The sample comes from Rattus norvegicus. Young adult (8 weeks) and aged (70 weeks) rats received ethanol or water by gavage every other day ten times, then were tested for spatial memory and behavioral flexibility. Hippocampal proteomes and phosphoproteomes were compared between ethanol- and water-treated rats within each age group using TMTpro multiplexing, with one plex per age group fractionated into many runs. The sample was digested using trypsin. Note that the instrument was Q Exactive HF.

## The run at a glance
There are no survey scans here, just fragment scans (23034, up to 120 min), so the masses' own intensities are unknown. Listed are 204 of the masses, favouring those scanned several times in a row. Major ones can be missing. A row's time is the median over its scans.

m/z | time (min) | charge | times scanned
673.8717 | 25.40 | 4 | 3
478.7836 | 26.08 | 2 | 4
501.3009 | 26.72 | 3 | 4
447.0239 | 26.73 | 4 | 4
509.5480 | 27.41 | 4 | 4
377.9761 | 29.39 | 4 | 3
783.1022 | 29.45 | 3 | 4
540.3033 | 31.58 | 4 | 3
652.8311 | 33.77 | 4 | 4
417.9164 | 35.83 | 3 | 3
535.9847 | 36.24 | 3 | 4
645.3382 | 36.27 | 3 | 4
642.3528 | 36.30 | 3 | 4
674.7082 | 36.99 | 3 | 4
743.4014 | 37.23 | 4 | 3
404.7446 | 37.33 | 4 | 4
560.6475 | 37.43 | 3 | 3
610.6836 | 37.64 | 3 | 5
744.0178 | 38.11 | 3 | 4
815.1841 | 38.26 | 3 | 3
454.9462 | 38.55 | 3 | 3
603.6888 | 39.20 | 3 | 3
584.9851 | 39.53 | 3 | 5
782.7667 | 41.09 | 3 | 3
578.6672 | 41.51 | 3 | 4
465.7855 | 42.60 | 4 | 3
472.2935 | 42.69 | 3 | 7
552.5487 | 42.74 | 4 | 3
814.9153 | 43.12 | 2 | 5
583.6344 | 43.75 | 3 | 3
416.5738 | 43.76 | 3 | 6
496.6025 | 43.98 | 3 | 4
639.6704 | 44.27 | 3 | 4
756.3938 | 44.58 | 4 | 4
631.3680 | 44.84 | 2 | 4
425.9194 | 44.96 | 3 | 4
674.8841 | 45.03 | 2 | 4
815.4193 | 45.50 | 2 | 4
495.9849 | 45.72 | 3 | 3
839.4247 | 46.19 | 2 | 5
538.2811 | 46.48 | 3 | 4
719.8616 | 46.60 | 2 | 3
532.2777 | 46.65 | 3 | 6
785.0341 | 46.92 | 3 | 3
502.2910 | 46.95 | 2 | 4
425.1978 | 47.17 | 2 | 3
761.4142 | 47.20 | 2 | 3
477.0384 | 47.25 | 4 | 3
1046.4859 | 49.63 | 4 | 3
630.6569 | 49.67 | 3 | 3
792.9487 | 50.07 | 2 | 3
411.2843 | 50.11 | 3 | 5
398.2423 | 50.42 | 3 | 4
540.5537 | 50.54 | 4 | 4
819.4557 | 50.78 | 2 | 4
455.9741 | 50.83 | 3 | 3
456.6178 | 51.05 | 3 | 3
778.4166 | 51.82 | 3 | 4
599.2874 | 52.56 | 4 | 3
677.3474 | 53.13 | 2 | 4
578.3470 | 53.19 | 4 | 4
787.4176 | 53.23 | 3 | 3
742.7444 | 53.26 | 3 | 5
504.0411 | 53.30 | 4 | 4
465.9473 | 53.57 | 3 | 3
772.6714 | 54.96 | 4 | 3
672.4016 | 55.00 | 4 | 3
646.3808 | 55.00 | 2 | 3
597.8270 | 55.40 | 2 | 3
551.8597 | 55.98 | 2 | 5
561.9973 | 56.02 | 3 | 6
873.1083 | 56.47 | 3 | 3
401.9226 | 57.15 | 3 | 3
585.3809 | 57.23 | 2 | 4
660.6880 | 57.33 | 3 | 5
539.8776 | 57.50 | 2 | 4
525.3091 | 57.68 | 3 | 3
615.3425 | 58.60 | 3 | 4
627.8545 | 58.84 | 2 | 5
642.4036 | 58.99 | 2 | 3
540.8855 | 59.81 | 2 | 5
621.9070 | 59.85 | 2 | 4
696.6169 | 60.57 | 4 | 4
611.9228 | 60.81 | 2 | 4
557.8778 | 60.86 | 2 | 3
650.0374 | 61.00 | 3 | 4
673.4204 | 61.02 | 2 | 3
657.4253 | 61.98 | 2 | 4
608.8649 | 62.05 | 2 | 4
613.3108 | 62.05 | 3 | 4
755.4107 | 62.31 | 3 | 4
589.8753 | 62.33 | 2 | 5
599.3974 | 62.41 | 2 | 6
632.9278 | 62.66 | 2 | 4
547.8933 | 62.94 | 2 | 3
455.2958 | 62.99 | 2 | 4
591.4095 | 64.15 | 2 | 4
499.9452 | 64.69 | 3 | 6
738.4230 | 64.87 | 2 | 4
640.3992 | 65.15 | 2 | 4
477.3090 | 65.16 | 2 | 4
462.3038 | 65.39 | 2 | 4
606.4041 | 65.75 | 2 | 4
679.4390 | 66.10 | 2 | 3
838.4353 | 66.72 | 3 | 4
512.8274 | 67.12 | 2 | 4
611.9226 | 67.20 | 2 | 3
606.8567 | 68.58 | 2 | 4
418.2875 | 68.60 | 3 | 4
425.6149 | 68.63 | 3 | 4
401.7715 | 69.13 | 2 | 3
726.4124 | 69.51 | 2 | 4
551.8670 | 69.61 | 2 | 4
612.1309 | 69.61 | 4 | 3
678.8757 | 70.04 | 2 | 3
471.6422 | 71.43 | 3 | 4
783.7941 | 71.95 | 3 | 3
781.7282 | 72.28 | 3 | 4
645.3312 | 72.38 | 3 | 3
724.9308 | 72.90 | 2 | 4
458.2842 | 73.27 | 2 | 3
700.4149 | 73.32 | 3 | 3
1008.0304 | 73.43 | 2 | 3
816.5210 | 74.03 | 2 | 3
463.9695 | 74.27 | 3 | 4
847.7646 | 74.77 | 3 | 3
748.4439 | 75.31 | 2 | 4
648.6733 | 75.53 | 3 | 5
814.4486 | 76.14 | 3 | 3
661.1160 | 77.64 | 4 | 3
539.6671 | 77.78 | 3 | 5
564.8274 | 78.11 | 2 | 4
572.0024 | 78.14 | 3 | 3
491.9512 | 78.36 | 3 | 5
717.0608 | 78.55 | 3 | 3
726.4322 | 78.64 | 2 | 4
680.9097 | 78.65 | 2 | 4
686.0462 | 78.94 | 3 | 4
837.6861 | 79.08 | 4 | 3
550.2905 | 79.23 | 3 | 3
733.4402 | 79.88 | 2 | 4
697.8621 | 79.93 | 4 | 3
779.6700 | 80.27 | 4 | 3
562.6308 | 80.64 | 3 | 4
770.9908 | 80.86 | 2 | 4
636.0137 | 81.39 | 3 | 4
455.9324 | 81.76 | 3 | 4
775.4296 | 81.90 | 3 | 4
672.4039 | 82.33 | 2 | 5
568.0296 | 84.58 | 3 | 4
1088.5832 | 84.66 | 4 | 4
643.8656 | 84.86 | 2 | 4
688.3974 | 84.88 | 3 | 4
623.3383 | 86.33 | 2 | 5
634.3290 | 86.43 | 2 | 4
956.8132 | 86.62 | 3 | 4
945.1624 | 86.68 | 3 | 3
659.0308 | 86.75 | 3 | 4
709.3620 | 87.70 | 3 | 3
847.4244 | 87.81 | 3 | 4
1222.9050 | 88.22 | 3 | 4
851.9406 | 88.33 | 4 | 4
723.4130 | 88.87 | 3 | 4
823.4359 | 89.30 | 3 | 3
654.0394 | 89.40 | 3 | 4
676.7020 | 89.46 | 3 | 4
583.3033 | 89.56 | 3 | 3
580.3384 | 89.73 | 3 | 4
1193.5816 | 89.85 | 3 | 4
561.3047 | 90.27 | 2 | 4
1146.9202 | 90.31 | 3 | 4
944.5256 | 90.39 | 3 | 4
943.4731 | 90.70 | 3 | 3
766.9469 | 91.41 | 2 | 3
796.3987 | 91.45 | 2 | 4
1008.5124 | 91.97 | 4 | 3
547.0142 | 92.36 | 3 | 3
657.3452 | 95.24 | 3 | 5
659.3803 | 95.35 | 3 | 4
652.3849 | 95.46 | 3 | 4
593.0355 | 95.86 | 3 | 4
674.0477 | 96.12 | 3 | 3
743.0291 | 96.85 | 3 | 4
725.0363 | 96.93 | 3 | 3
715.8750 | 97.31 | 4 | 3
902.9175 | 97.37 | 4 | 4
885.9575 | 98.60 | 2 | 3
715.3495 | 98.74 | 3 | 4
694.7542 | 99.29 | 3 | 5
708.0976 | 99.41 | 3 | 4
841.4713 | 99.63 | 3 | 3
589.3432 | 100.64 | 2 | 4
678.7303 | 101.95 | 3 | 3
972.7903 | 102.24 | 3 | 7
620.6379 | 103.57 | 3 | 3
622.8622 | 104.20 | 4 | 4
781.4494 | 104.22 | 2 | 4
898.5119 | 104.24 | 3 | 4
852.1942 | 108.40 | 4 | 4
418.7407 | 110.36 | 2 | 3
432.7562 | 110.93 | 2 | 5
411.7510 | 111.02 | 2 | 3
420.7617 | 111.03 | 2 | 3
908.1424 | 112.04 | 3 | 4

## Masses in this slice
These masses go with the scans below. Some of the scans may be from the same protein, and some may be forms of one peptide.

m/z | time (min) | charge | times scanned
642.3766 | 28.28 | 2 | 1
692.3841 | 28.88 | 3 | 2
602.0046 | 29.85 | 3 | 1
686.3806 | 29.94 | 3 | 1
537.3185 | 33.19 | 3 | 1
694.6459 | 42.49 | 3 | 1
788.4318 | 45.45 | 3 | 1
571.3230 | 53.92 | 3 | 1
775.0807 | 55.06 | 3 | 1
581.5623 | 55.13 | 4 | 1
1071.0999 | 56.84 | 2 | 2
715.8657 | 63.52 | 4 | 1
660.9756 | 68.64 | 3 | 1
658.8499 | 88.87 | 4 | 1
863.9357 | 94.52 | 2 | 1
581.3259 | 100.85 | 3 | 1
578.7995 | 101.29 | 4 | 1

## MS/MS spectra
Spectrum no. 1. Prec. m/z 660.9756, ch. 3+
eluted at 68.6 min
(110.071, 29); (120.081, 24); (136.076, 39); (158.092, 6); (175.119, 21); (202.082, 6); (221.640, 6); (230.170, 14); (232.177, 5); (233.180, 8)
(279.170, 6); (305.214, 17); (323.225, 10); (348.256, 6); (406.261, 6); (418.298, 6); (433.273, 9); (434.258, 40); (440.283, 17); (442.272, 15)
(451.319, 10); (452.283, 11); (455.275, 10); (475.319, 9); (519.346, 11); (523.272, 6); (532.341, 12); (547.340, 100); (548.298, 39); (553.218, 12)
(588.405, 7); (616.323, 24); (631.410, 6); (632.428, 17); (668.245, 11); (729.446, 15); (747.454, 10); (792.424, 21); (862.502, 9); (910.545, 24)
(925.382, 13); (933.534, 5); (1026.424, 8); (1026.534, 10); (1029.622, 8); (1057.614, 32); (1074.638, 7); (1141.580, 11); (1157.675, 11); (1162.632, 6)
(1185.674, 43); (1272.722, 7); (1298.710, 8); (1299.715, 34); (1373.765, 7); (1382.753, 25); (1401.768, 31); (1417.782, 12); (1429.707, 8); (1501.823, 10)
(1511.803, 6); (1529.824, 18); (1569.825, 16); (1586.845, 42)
Suggested sequence: no confident match

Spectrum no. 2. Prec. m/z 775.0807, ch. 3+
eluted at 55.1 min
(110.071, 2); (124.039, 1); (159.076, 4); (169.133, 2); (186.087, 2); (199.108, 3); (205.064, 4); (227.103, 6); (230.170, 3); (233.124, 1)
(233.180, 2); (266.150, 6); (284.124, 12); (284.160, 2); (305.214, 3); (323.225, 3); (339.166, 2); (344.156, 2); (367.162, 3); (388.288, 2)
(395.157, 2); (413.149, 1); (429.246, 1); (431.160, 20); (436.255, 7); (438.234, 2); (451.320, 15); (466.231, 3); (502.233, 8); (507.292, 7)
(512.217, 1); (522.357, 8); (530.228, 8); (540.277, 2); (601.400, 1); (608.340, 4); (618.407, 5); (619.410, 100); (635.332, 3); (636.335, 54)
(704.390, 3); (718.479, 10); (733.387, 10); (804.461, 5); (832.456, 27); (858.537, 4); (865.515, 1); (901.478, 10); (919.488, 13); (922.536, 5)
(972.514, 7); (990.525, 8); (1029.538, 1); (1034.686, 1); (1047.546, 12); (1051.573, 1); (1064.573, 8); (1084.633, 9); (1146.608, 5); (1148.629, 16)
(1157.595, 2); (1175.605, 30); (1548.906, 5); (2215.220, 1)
Suggested sequence: (+304.21)-MAEPVSAGQPEGM(+15.99)VPAK(+304.21) (prob. 0.99)
Peak annotations:
int. SA	159.076
int. GQ	186.087
int. EP-CO	199.108
int. GM(+15.99)	205.064
int. EP	227.103
int. PVS-H2O	266.150
int. PEG	284.124
int. PVS	284.160
intact tag	305.214
int. SAGQ	344.156
int. PEGM(+15.99)	431.160
b1	436.255
y1	451.320
b2	507.292
y2	522.357
int. PEGM(+15.99)V	530.228
int. PVSAGQ	540.277
y3-H2O	601.400
a3	608.340
y3	619.410
b3	636.335
y4	718.479
b4	733.387
a5	804.461
b5	832.456
y6-CH4SO	858.537
y5	865.515
b6-H2O	901.478
b6	919.488
y6	922.536
b7-H2O	972.514
b7	990.525
b8-H2O	1029.538
b8	1047.546
y7	1051.573
y8-CH4SO	1084.633
y8	1148.629
b9-H2O	1157.595
b9	1175.605

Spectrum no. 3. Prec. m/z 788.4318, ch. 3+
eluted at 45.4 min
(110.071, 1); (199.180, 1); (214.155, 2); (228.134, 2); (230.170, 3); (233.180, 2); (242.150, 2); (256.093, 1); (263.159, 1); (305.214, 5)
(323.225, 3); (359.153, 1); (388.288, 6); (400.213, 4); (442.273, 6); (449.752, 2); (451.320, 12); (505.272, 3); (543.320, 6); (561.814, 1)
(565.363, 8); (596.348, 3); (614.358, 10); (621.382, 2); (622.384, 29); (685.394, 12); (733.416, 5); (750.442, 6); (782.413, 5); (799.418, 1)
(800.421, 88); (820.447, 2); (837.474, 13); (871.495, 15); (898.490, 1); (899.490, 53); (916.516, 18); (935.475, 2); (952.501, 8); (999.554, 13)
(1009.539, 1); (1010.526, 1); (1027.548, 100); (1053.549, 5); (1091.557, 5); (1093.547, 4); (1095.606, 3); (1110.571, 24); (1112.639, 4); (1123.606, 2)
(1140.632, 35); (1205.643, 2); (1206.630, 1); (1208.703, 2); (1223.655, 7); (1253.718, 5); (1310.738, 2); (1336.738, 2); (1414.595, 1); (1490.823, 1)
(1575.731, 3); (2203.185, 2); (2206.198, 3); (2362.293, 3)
Suggested sequence: (+304.21)-HTAADVQLIGTDSQGNK(+304.21) (prob. 0.99)
Peak annotations:
imm H	110.071
int. QL-CO	214.155
int. VQ	228.134
int. QL	242.150
b2-H2O^2	263.159
intact tag	305.214
int. TAAD	359.153
b1	442.273
y1	451.320
b7-H2O^2	505.272
b2	543.320
b8-H2O^2	561.814
y2	565.363
b3-H2O	596.348
b3	614.358
y3	622.384
b4	685.394
y4-NH3	733.416
y4	750.442
b5	800.421
y5-NH3	820.447
y5	837.474
a6	871.495
b6	899.490
y6-NH3	935.475
y6	952.501
a7	999.554
b7-H2O	1009.539
b7-NH3	1010.526
b7	1027.548
y7	1053.549
y8-NH3	1093.547
y8	1110.571
a8	1112.639
b8-NH3	1123.606
b8	1140.632
y9-H2O	1205.643
y9-NH3	1206.630
y9	1223.655
b9	1253.718
b10	1310.738
y10	1336.738

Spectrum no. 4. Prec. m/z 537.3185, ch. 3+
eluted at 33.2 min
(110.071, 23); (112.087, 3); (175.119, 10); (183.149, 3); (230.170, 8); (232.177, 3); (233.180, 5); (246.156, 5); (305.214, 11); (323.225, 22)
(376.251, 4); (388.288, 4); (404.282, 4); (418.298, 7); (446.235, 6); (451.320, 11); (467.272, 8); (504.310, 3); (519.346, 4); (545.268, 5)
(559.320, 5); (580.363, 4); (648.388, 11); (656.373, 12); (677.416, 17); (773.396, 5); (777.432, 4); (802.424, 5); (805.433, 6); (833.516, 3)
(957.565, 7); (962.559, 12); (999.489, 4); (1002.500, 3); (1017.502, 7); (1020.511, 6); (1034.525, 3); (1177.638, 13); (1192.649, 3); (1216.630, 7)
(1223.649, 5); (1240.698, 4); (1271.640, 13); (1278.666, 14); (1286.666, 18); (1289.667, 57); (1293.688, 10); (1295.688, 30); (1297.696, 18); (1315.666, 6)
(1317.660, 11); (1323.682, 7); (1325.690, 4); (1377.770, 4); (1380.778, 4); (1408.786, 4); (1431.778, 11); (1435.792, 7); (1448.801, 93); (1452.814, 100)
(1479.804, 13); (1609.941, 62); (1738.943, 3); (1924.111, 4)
Suggested sequence: (+304.21)-LTEERPEK(+304.21) (prob. 0.90)
Peak annotations:
imm R-NH3	112.087
intact tag	305.214
b1	418.298
y1	451.320
b5^2	467.272
b2	519.346
y2	580.363
b3	648.388
y3	677.416
b4	777.432
y4	833.516
y5	962.559
y7	1192.649
parent	1609.941

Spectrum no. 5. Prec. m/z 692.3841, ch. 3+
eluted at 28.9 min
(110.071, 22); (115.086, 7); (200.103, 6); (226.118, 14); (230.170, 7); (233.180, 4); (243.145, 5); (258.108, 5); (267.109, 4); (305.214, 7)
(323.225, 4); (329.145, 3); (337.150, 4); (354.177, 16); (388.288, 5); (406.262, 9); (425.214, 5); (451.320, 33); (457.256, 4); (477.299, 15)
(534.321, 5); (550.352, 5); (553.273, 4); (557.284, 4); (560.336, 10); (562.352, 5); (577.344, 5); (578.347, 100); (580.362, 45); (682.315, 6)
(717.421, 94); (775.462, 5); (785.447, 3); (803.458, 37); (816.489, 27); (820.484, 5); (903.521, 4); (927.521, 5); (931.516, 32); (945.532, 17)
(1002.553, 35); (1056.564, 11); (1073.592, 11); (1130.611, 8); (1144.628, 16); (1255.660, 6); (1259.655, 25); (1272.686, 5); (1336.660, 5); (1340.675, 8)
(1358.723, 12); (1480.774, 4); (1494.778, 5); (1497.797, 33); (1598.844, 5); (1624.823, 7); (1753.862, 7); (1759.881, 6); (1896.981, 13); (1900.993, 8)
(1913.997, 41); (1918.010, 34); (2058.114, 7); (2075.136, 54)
Suggested sequence: (+304.21)-TATPQQAQEVHEK(+304.21) (prob. 0.99)
Peak annotations:
imm H	110.071
int. QA	200.103
int. PQ	226.118
int. QE	258.108
int. HE	267.109
intact tag	305.214
int. AQE	329.145
int. PQQ	354.177
b1	406.262
int. PQQA	425.214
y1	451.320
b2	477.299
a3	550.352
int. PQQAQ	553.273
b3-H2O	560.336
y2-H2O	562.352
b3	578.347
y2	580.362
int. PQQAQE	682.315
y3	717.421
a5	775.462
b5-H2O	785.447
b5	803.458
y4	816.489
a6	903.521
y5-H2O	927.521
b6	931.516
y5	945.532
b7	1002.553
y6-NH3	1056.564
y6	1073.592
b8	1130.611
y7	1144.628
y8-NH3	1255.660
b9	1259.655
y8	1272.686
b10	1358.723
y10-NH3	1480.774
y10	1497.797
y11	1598.844
b12	1624.823
parent	2075.136

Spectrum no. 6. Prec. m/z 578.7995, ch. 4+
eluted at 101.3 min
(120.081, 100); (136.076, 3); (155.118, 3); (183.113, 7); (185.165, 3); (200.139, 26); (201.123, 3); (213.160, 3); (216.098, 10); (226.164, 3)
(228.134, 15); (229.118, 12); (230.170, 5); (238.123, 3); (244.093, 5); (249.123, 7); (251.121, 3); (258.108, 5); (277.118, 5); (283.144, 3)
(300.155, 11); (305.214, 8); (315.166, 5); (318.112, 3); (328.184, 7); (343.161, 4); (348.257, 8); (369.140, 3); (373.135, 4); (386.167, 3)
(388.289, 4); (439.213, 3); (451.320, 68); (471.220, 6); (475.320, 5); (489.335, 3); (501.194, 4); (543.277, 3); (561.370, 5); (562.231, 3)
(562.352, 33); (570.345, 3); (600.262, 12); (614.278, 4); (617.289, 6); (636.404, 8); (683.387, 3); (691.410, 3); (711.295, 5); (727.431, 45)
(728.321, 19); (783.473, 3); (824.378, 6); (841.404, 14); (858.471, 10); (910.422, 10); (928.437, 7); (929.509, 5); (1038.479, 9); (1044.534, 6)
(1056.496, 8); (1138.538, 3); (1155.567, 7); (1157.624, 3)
Suggested sequence: NLDQEQLSQVLDAMFEK(+304.21) (prob. 0.99)
Peak annotations:
imm F	120.081
int. LS-H2O	183.113
int. VL-CO	185.165
a2	200.139
int. LS	201.123
int. VL	213.160
int. SQ	216.098
y1^2	226.164
b2	228.134
int. LD	229.118
int. DQ	244.093
int. FE-CO	249.123
int. QE	258.108
int. FE	277.118
int. LDA	300.155
intact tag	305.214
a3	315.166
int. DAM	318.112
int. VLD	328.184
b3	343.161
int. DQE	373.135
int. QEQ	386.167
y1	451.320
b4	471.220
int. DQEQ	501.194
y2-H2O	562.352
b5	600.262
b6-NH3	711.295
y3	727.431
b6	728.321
b7-NH3	824.378
b7	841.404
y4	858.471
b8-H2O	910.422
b8	928.437
y5	929.509
b9-H2O	1038.479
y6	1044.534
b9	1056.496
b10-NH3	1138.538
b10	1155.567
y7	1157.624

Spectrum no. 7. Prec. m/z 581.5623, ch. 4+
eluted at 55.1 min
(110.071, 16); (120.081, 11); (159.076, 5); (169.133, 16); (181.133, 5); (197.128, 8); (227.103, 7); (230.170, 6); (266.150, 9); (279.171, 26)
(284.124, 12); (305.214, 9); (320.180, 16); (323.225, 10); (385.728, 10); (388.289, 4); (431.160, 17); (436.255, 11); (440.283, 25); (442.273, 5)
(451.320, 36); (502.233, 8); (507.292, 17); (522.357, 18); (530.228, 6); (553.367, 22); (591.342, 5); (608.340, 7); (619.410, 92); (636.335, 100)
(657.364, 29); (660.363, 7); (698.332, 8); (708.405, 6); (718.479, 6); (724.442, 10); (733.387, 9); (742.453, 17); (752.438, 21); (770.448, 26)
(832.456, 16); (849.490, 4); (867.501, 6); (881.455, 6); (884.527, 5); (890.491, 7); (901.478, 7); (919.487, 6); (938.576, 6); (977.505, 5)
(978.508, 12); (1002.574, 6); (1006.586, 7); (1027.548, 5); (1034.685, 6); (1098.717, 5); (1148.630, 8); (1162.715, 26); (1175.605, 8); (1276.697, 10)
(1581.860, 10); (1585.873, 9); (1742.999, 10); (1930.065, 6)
The same neutral mass as scan 2, at another charge and at about the same time. The peaks in common include that scan's b5, b6, b9, y1, y2, y3, y4 and y8.
Suggested sequence: (+304.21)-MAEPVSAGQPEGM(+15.99)VPAK(+304.21) (prob. 0.99)
Peak annotations:
int. SA	159.076
int. PV-CO	169.133
int. PV	197.128
int. EP	227.103
int. PEG	284.124
intact tag	305.214
int. PEGM(+15.99)	431.160
b1	436.255
y1	451.320
b2	507.292
y2	522.357
int. PEGM(+15.99)V	530.228
a3	608.340
y3	619.410
b3	636.335
y4	718.479
b4	733.387
b5	832.456
b6-H2O	901.478
b6	919.487
y8	1148.630
b9	1175.605
y9	1276.697

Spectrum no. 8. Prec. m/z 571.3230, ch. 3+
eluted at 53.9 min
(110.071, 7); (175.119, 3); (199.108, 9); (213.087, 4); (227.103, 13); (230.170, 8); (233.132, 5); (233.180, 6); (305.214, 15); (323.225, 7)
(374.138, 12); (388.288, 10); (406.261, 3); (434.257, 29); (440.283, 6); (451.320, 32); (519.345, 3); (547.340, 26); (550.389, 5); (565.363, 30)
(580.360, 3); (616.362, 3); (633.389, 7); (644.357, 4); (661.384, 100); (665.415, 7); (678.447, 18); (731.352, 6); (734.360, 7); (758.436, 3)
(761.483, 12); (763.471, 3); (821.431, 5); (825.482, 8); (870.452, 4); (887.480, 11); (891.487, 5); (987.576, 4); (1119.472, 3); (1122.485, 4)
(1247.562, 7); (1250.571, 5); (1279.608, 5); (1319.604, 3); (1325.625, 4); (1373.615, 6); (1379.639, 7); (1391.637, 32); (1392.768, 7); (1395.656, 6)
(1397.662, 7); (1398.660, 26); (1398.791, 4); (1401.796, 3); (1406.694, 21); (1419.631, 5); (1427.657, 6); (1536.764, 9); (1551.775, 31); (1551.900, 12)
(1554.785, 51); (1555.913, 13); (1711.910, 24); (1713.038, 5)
Suggested sequence: (+304.21)-EINPEM(+15.99)LNK(+304.21) (prob. 0.99)
Peak annotations:
intact tag	305.214
int. PEM(+15.99)	374.138
a1	406.261
b1	434.257
y1	451.320
a2	519.345
b2	547.340
y2	565.363
a3	633.389
b3-NH3	644.357
b3	661.384
y3	678.447
b4	758.436
y4-CH4SO	761.483
y4	825.482
b5-NH3	870.452
b5	887.480
y6-CH4SO	987.576

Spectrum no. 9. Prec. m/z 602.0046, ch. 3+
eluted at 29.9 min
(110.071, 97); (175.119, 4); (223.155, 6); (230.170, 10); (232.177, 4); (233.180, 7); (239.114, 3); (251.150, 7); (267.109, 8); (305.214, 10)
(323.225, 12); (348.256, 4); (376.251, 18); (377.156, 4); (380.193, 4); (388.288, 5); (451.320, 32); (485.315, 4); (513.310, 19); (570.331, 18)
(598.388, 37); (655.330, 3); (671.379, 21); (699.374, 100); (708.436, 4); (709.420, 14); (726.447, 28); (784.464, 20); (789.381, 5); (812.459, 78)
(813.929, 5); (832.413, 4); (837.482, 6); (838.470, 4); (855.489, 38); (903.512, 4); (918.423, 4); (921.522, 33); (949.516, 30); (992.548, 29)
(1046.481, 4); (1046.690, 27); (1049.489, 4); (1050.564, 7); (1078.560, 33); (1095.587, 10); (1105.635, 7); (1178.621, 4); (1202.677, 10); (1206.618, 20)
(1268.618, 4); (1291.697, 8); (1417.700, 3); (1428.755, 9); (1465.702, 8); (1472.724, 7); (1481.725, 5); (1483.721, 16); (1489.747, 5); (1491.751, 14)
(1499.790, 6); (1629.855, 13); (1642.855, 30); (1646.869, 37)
Suggested sequence: (+304.21)-AHGELHEQFK(+304.21) (prob. 0.99)
Peak annotations:
imm H	110.071
int. LH-CO	223.155
int. HE-CO	239.114
int. LH	251.150
int. HE	267.109
intact tag	305.214
a1	348.256
b1	376.251
int. ELH	380.193
y1	451.320
a2	485.315
b2	513.310
b3	570.331
y2	598.388
a4	671.379
b4	699.374
y3-H2O	708.436
y3-NH3	709.420
y3	726.447
a5	784.464
b5	812.459
y4-H2O	837.482
y4-NH3	838.470
y4	855.489
a6	921.522
b6	949.516
y5	992.548
a7	1050.564
b7	1078.560
y6	1105.635
a8	1178.621
b8	1206.618
y8	1291.697
y9	1428.755

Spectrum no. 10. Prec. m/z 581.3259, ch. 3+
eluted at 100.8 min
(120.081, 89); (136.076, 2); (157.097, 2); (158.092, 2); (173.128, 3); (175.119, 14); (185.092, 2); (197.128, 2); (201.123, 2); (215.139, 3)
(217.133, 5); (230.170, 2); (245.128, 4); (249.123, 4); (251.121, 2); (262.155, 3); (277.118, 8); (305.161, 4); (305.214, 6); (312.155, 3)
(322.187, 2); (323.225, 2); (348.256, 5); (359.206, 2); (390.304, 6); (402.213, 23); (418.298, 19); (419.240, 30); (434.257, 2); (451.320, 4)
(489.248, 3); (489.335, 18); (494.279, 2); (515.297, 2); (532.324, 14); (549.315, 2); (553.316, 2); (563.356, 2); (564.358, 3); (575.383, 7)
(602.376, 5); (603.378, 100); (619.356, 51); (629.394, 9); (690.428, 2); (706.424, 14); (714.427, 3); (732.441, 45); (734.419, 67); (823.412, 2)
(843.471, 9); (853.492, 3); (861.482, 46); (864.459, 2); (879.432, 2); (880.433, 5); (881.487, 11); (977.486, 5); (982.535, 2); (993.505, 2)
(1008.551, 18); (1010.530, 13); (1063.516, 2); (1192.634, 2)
Suggested sequence: (+304.21)-IANMFELSLPFR (prob. 0.99)
Peak annotations:
imm F	120.081
y1-NH3	158.092
int. LS-CO	173.128
y1	175.119
int. LS	201.123
int. PF-CO	217.133
int. PF	245.128
int. FE-CO	249.123
int. FE	277.118
y2-NH3	305.161
intact tag	305.214
y2	322.187
a1	390.304
y3-NH3	402.213
b1	418.298
y3	419.240
b2	489.335
y4-NH3	515.297
y4	532.324
a3	575.383
b3	603.378
y5	619.356
a4	706.424
y6-H2O	714.427
y6	732.441
b4	734.419
y7-H2O	843.471
a5	853.492
y7	861.482
b5-NH3	864.459
b5	881.487
a6	982.535
b6-NH3	993.505
y8	1008.551
b6	1010.530
b8-H2O	1192.634

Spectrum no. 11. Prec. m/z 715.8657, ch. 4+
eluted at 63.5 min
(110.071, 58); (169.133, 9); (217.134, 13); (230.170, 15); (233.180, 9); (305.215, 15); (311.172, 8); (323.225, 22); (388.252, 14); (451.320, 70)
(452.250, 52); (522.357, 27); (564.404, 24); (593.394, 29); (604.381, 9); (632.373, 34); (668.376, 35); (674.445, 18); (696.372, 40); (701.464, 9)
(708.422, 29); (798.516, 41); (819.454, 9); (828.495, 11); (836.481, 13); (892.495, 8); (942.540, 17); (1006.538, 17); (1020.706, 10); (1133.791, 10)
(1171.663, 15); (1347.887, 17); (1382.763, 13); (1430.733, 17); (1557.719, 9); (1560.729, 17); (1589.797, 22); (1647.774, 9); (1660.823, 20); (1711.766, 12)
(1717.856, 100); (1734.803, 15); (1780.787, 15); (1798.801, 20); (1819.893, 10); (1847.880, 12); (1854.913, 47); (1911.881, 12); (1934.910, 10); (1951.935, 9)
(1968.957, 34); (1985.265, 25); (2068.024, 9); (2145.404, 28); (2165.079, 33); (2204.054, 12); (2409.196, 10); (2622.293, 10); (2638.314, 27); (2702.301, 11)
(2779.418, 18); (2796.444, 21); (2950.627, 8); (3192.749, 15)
Suggested sequence: (+304.21)-M(+15.99)PFPVNHGASSEDSLLQDAAK(+304.21) + a sodium ion in place of a proton (+21.982 Da) (site open) (prob. 0.90)
Peak annotations:
imm H	110.071
intact tag	305.215
int. PVN	311.172
y1	451.320
b1	452.250
y2	522.357
y3	593.394
b3-CH4SO	632.373
a3	668.376
b3	696.372
y4	708.422
y5-NH3	819.454
b5-CH4SO	828.495
y5	836.481
b5	892.495
b6-CH4SO	942.540
b6	1006.538
parent^2	1430.733
y12	1589.797
b13-CH4SO	1647.774
y13	1660.823
b13	1711.766
y14	1717.856
b14-CH4SO	1734.803
b14-H2O	1780.787
b14	1798.801
b15-CH4SO	1847.880
y15	1854.913
b15	1911.881
y16-NH3	1951.935
y16	1968.957
y17	2068.024
y18	2165.079
b18-CH4SO	2204.054
y20	2409.196

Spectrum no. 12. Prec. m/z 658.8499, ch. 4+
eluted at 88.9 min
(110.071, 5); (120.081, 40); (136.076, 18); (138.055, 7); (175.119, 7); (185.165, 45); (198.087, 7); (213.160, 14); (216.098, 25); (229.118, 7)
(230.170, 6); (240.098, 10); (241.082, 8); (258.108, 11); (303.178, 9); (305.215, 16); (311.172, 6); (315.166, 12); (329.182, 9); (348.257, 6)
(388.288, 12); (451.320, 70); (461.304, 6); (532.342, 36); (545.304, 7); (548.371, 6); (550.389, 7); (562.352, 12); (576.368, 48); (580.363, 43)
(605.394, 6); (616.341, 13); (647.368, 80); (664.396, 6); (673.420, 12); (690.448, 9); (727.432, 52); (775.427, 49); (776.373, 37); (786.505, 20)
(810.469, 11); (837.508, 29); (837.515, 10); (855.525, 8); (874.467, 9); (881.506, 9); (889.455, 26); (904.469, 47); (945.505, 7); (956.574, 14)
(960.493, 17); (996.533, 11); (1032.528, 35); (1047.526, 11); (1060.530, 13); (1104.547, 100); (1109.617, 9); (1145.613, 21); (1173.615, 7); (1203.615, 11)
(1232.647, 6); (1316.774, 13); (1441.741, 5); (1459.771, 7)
Suggested sequence: (+304.21)-NLDQEQLSQVLDAM(+15.99)FEK(+304.21) (prob. 0.99)
Peak annotations:
imm F	120.081
int. VL-CO	185.165
int. SQ-H2O	198.087
int. VL	213.160
int. SQ	216.098
int. LD	229.118
int. QE-H2O	240.098
int. QE	258.108
intact tag	305.215
int. QLS-H2O	311.172
int. SQV	315.166
int. QLS	329.182
y1	451.320
b2	532.342
y2-H2O	562.352
y2	580.363
b3	647.368
y3	727.432
b4	775.427
y4-CH4SO	810.469
y4	874.467
y5-CH4SO	881.506
b5	904.469
y5	945.505
y6-CH4SO	996.533
b6	1032.528
y6	1060.530
y7-CH4SO	1109.617
b7	1145.613
y7	1173.615
b8	1232.647
b10	1459.771

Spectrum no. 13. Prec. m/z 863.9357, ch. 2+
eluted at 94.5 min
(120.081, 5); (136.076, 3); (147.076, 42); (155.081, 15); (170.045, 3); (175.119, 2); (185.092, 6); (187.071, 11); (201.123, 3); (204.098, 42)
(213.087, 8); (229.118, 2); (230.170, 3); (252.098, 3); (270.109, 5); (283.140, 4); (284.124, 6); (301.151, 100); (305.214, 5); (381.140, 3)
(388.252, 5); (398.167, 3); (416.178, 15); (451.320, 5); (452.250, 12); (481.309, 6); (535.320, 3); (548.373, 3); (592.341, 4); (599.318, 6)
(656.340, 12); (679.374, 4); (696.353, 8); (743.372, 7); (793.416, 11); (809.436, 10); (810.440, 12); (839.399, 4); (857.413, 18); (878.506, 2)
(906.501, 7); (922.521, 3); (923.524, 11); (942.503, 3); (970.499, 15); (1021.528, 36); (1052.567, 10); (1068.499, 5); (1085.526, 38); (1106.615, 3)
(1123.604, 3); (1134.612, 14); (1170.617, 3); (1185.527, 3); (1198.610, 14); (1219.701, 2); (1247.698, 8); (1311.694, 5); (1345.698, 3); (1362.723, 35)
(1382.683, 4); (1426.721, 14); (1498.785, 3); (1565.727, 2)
Suggested sequence: (+304.21)-M(+15.99)FGSNLDLLDPGQ (prob. 0.99)
Peak annotations:
imm F	120.081
y1	147.076
int. PG	155.081
int. DP-CO	185.092
y2-NH3	187.071
int. LD-CO	201.123
y2	204.098
int. DP	213.087
int. LD	229.118
int. DPG	270.109
y3-H2O	283.140
y3-NH3	284.124
y3	301.151
intact tag	305.214
y4-H2O	398.167
y4	416.178
b1	452.250
b2-CH4SO	535.320
b3-CH4SO	592.341
b2	599.318
b3	656.340
b4-CH4SO	679.374
b4	743.372
b5-CH4SO	793.416
b5-H2O	839.399
b5	857.413
b6-CH4SO	906.501
a6	942.503
b6	970.499
b7-CH4SO	1021.528
b7-NH3	1068.499
b7	1085.526
b8-CH4SO	1134.612
a8	1170.617
b8	1198.610
b9-CH4SO	1247.698
b9	1311.694
b10-CH4SO	1362.723
b10	1426.721

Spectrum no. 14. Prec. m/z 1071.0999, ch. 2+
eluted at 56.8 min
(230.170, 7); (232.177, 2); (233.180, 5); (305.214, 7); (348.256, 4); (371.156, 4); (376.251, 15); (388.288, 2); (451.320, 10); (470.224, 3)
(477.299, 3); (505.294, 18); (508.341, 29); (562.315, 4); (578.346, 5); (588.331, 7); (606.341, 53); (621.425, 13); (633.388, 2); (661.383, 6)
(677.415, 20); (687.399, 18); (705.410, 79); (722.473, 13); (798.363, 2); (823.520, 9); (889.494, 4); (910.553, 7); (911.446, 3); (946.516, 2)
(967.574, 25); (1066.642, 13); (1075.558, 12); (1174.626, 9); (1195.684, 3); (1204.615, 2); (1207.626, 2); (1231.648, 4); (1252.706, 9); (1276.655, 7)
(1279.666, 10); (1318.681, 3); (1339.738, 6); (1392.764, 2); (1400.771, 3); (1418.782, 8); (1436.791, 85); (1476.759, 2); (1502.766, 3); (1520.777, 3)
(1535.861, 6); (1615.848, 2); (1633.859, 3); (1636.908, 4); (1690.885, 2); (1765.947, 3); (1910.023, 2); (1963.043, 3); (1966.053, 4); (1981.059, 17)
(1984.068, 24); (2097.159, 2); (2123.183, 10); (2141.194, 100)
Suggested sequence: (+304.21)-AETVPSGEVGSTTLGK(+304.21) (prob. 0.99)
Peak annotations:
intact tag	305.214
a1	348.256
int. PSGE	371.156
b1	376.251
y1	451.320
int. PSGEV	470.224
a2	477.299
b2	505.294
y2	508.341
a3	578.346
b3-H2O	588.331
b3	606.341
y3	621.425
a4	677.415
b4-H2O	687.399
b4	705.410
y4	722.473
y5	823.520
b6	889.494
y6	910.553
b7	946.516
y7	967.574
y8	1066.642
b8	1075.558
b9	1174.626
y9	1195.684
b10	1231.648
y10	1252.706
b11	1318.681
y11	1339.738
y12-H2O	1418.782
y12	1436.791
b13-H2O	1502.766
b13	1520.777
y13	1535.861
b14-H2O	1615.848
b14	1633.859
y14	1636.908
b15	1690.885
y15	1765.947
parent	2141.194

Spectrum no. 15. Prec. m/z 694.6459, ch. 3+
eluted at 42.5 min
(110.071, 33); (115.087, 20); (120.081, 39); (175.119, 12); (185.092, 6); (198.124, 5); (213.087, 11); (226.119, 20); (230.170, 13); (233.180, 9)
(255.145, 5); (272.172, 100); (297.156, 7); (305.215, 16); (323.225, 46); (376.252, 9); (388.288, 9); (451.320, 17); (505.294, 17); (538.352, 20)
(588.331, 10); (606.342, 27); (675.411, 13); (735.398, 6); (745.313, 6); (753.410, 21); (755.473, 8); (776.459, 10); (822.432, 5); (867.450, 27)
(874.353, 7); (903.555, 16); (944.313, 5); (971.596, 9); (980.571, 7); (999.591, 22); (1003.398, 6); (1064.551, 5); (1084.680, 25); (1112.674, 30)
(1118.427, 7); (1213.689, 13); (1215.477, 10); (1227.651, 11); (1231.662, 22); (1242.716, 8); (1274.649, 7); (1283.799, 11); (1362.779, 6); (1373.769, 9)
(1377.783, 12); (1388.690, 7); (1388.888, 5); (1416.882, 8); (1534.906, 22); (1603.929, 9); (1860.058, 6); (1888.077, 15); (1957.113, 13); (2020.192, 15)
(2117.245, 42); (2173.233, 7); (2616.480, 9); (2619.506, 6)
Suggested sequence: (+304.21)-AETFNPDEEEDNDPR (prob. 0.99)
Peak annotations:
imm F	120.081
y1	175.119
y2-NH3	255.145
y2	272.172
intact tag	305.215
b1	376.252
b2	505.294
b3-H2O	588.331
b3	606.342
b4-H2O	735.398
y6	745.313
b4	753.410
b5	867.450
y7	874.353
y8	1003.398
y9	1118.427
y10	1215.477

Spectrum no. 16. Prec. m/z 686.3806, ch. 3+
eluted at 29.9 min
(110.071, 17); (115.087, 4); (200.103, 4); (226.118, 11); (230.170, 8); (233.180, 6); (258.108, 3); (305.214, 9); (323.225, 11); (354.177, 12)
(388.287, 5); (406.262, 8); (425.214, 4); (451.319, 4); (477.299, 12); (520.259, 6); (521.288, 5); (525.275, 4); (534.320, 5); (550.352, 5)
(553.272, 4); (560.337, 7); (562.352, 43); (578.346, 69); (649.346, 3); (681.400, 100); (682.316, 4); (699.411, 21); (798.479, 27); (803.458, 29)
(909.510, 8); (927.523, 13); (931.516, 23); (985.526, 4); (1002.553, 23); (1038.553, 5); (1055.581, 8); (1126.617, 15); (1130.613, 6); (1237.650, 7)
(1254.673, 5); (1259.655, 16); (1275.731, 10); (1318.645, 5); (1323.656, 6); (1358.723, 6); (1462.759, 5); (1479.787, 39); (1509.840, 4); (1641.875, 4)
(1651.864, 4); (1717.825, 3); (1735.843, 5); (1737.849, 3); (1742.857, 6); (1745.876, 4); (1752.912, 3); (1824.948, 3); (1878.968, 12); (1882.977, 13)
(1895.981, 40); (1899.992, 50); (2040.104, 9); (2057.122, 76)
Compared with scan 5, the neutral mass is about 18.01 Da lighter. Recurring here: that scan's b3, b5, b6, b7, b8, b9, b10 and y1. Shifted by that mass: scan 5's y2 to 562.352, y3 to 699.411, y4 to 798.479, y5 to 927.523, y6 to 1055.581.
Suggested sequence: (+304.21)-TATPQQAQEVHE(-18.01)K(+304.21) (prob. 0.90)
Peak annotations:
imm H	110.071
int. QA	200.103
int. PQ	226.118
int. QE	258.108
intact tag	305.214
int. PQQ	354.177
b1	406.262
int. PQQA	425.214
y1	451.319
b2	477.299
a3	550.352
int. PQQAQ	553.272
b3-H2O	560.337
y2	562.352
b3	578.346
y3-H2O	681.400
int. PQQAQE	682.316
y3	699.411
y4	798.479
b5	803.458
y5-H2O	909.510
y5	927.523
b6	931.516
b7-NH3	985.526
b7	1002.553
y6-NH3	1038.553
y6	1055.581
y7	1126.617
b8	1130.613
y8-NH3	1237.650
y8	1254.673
b9	1259.655
b10	1358.723
y10-NH3	1462.759
y10	1479.787
y12	1651.864
parent	2057.122

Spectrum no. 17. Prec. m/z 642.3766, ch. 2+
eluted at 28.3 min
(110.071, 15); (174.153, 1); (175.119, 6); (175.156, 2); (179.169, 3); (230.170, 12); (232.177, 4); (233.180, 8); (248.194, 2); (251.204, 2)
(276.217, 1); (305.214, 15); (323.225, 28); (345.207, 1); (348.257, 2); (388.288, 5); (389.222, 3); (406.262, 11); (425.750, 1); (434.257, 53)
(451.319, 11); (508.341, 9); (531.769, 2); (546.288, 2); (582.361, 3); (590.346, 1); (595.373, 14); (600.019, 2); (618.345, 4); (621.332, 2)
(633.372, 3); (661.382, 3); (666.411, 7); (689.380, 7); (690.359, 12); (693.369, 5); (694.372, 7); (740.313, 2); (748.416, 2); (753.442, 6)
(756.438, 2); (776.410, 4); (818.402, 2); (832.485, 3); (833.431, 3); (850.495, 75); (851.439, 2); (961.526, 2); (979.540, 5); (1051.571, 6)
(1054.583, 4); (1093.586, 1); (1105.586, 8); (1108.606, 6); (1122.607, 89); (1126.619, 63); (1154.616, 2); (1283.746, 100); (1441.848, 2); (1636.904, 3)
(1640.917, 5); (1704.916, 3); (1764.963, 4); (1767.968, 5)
Suggested sequence: (+304.21)-EPSASGK(+304.21) (prob. 0.99)
Peak annotations:
intact tag	305.214
a1	406.262
y6^2	425.750
b1	434.257
y1	451.319
y2	508.341
a3	590.346
y3	595.373
b3	618.345
parent-H2O^2	633.372
a4	661.382
y4	666.411
b4	689.380
a5	748.416
y5	753.442
b5	776.410
y6-H2O	832.485
b6	833.431
y6	850.495
parent	1283.746

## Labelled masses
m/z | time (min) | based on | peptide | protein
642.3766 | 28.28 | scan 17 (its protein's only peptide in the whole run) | (+304.21)-EPSASGK(+304.21) | Dpp6 (or a close relative) (rests on one peptide)
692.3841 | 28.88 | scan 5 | (+304.21)-TATPQQAQEVHEK(+304.21) | Tpi1
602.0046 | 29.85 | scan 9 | (+304.21)-AHGELHEQFK(+304.21) | Dock7
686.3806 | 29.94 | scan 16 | (+304.21)-TATPQQAQEVHE(-18.01)K(+304.21) | Tpi1
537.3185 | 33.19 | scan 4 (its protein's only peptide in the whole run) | (+304.21)-LTEERPEK(+304.21) | Nsrp1 (rests on one peptide)
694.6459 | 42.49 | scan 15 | (+304.21)-AETFNPDEEEDNDPR | Prkar2a
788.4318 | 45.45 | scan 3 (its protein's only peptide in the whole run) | (+304.21)-HTAADVQLIGTDSQGNK(+304.21) | Abl2 (rests on one peptide)
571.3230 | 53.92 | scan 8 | (+304.21)-EINPEM(+15.99)LNK(+304.21) | Uchl1
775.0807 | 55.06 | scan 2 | (+304.21)-MAEPVSAGQPEGM(+15.99)VPAK(+304.21) | Gprin1
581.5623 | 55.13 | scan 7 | (+304.21)-MAEPVSAGQPEGM(+15.99)VPAK(+304.21) | Gprin1
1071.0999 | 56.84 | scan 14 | (+304.21)-AETVPSGEVGSTTLGK(+304.21) | Gprin1
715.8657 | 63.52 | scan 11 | (+304.21)-M(+15.99)PFPVNHGASSEDSLLQDAAK(+304.21) and a sodium ion in place of a proton (+21.982 Da), position not fixed by the fragments | Uchl1
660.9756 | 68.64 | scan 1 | unassigned | -
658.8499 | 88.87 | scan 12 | (+304.21)-NLDQEQLSQVLDAM(+15.99)FEK(+304.21) | Prkar2a
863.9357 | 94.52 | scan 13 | (+304.21)-M(+15.99)FGSNLDLLDPGQ | Prkar2a
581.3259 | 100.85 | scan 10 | (+304.21)-IANMFELSLPFR | Dock7
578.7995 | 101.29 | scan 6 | NLDQEQLSQVLDAMFEK(+304.21) | Prkar2a

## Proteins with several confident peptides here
- Scans 2, 7 and 14: 2 peptides of G protein-regulated inducer of neurite outgrowth 1 (Gprin1, A0A8I6AJM0). These scans cover residues 312-328 and 478-493 of its 914 residues.
- Scans 6, 12, 13 and 15: 3 peptides of cAMP-dependent protein kinase type II-alpha regulatory subunit (Prkar2a, P12368). These scans cover residues 100-114, 139-155 and 389-401 of its 401 residues.
- Scans 8 and 11: 2 peptides of Ubiquitin carboxyl-terminal hydrolase isozyme L1 (Uchl1, Q00981). These scans cover residues 7-15 and 179-199 of its 223 residues.
- Scans 9 and 10: 2 peptides of Dedicator of cytokinesis 7 (Dock7, A0A8I6ACL2). These scans cover residues 1169-1180 and 1944-1953 of its 2131 residues.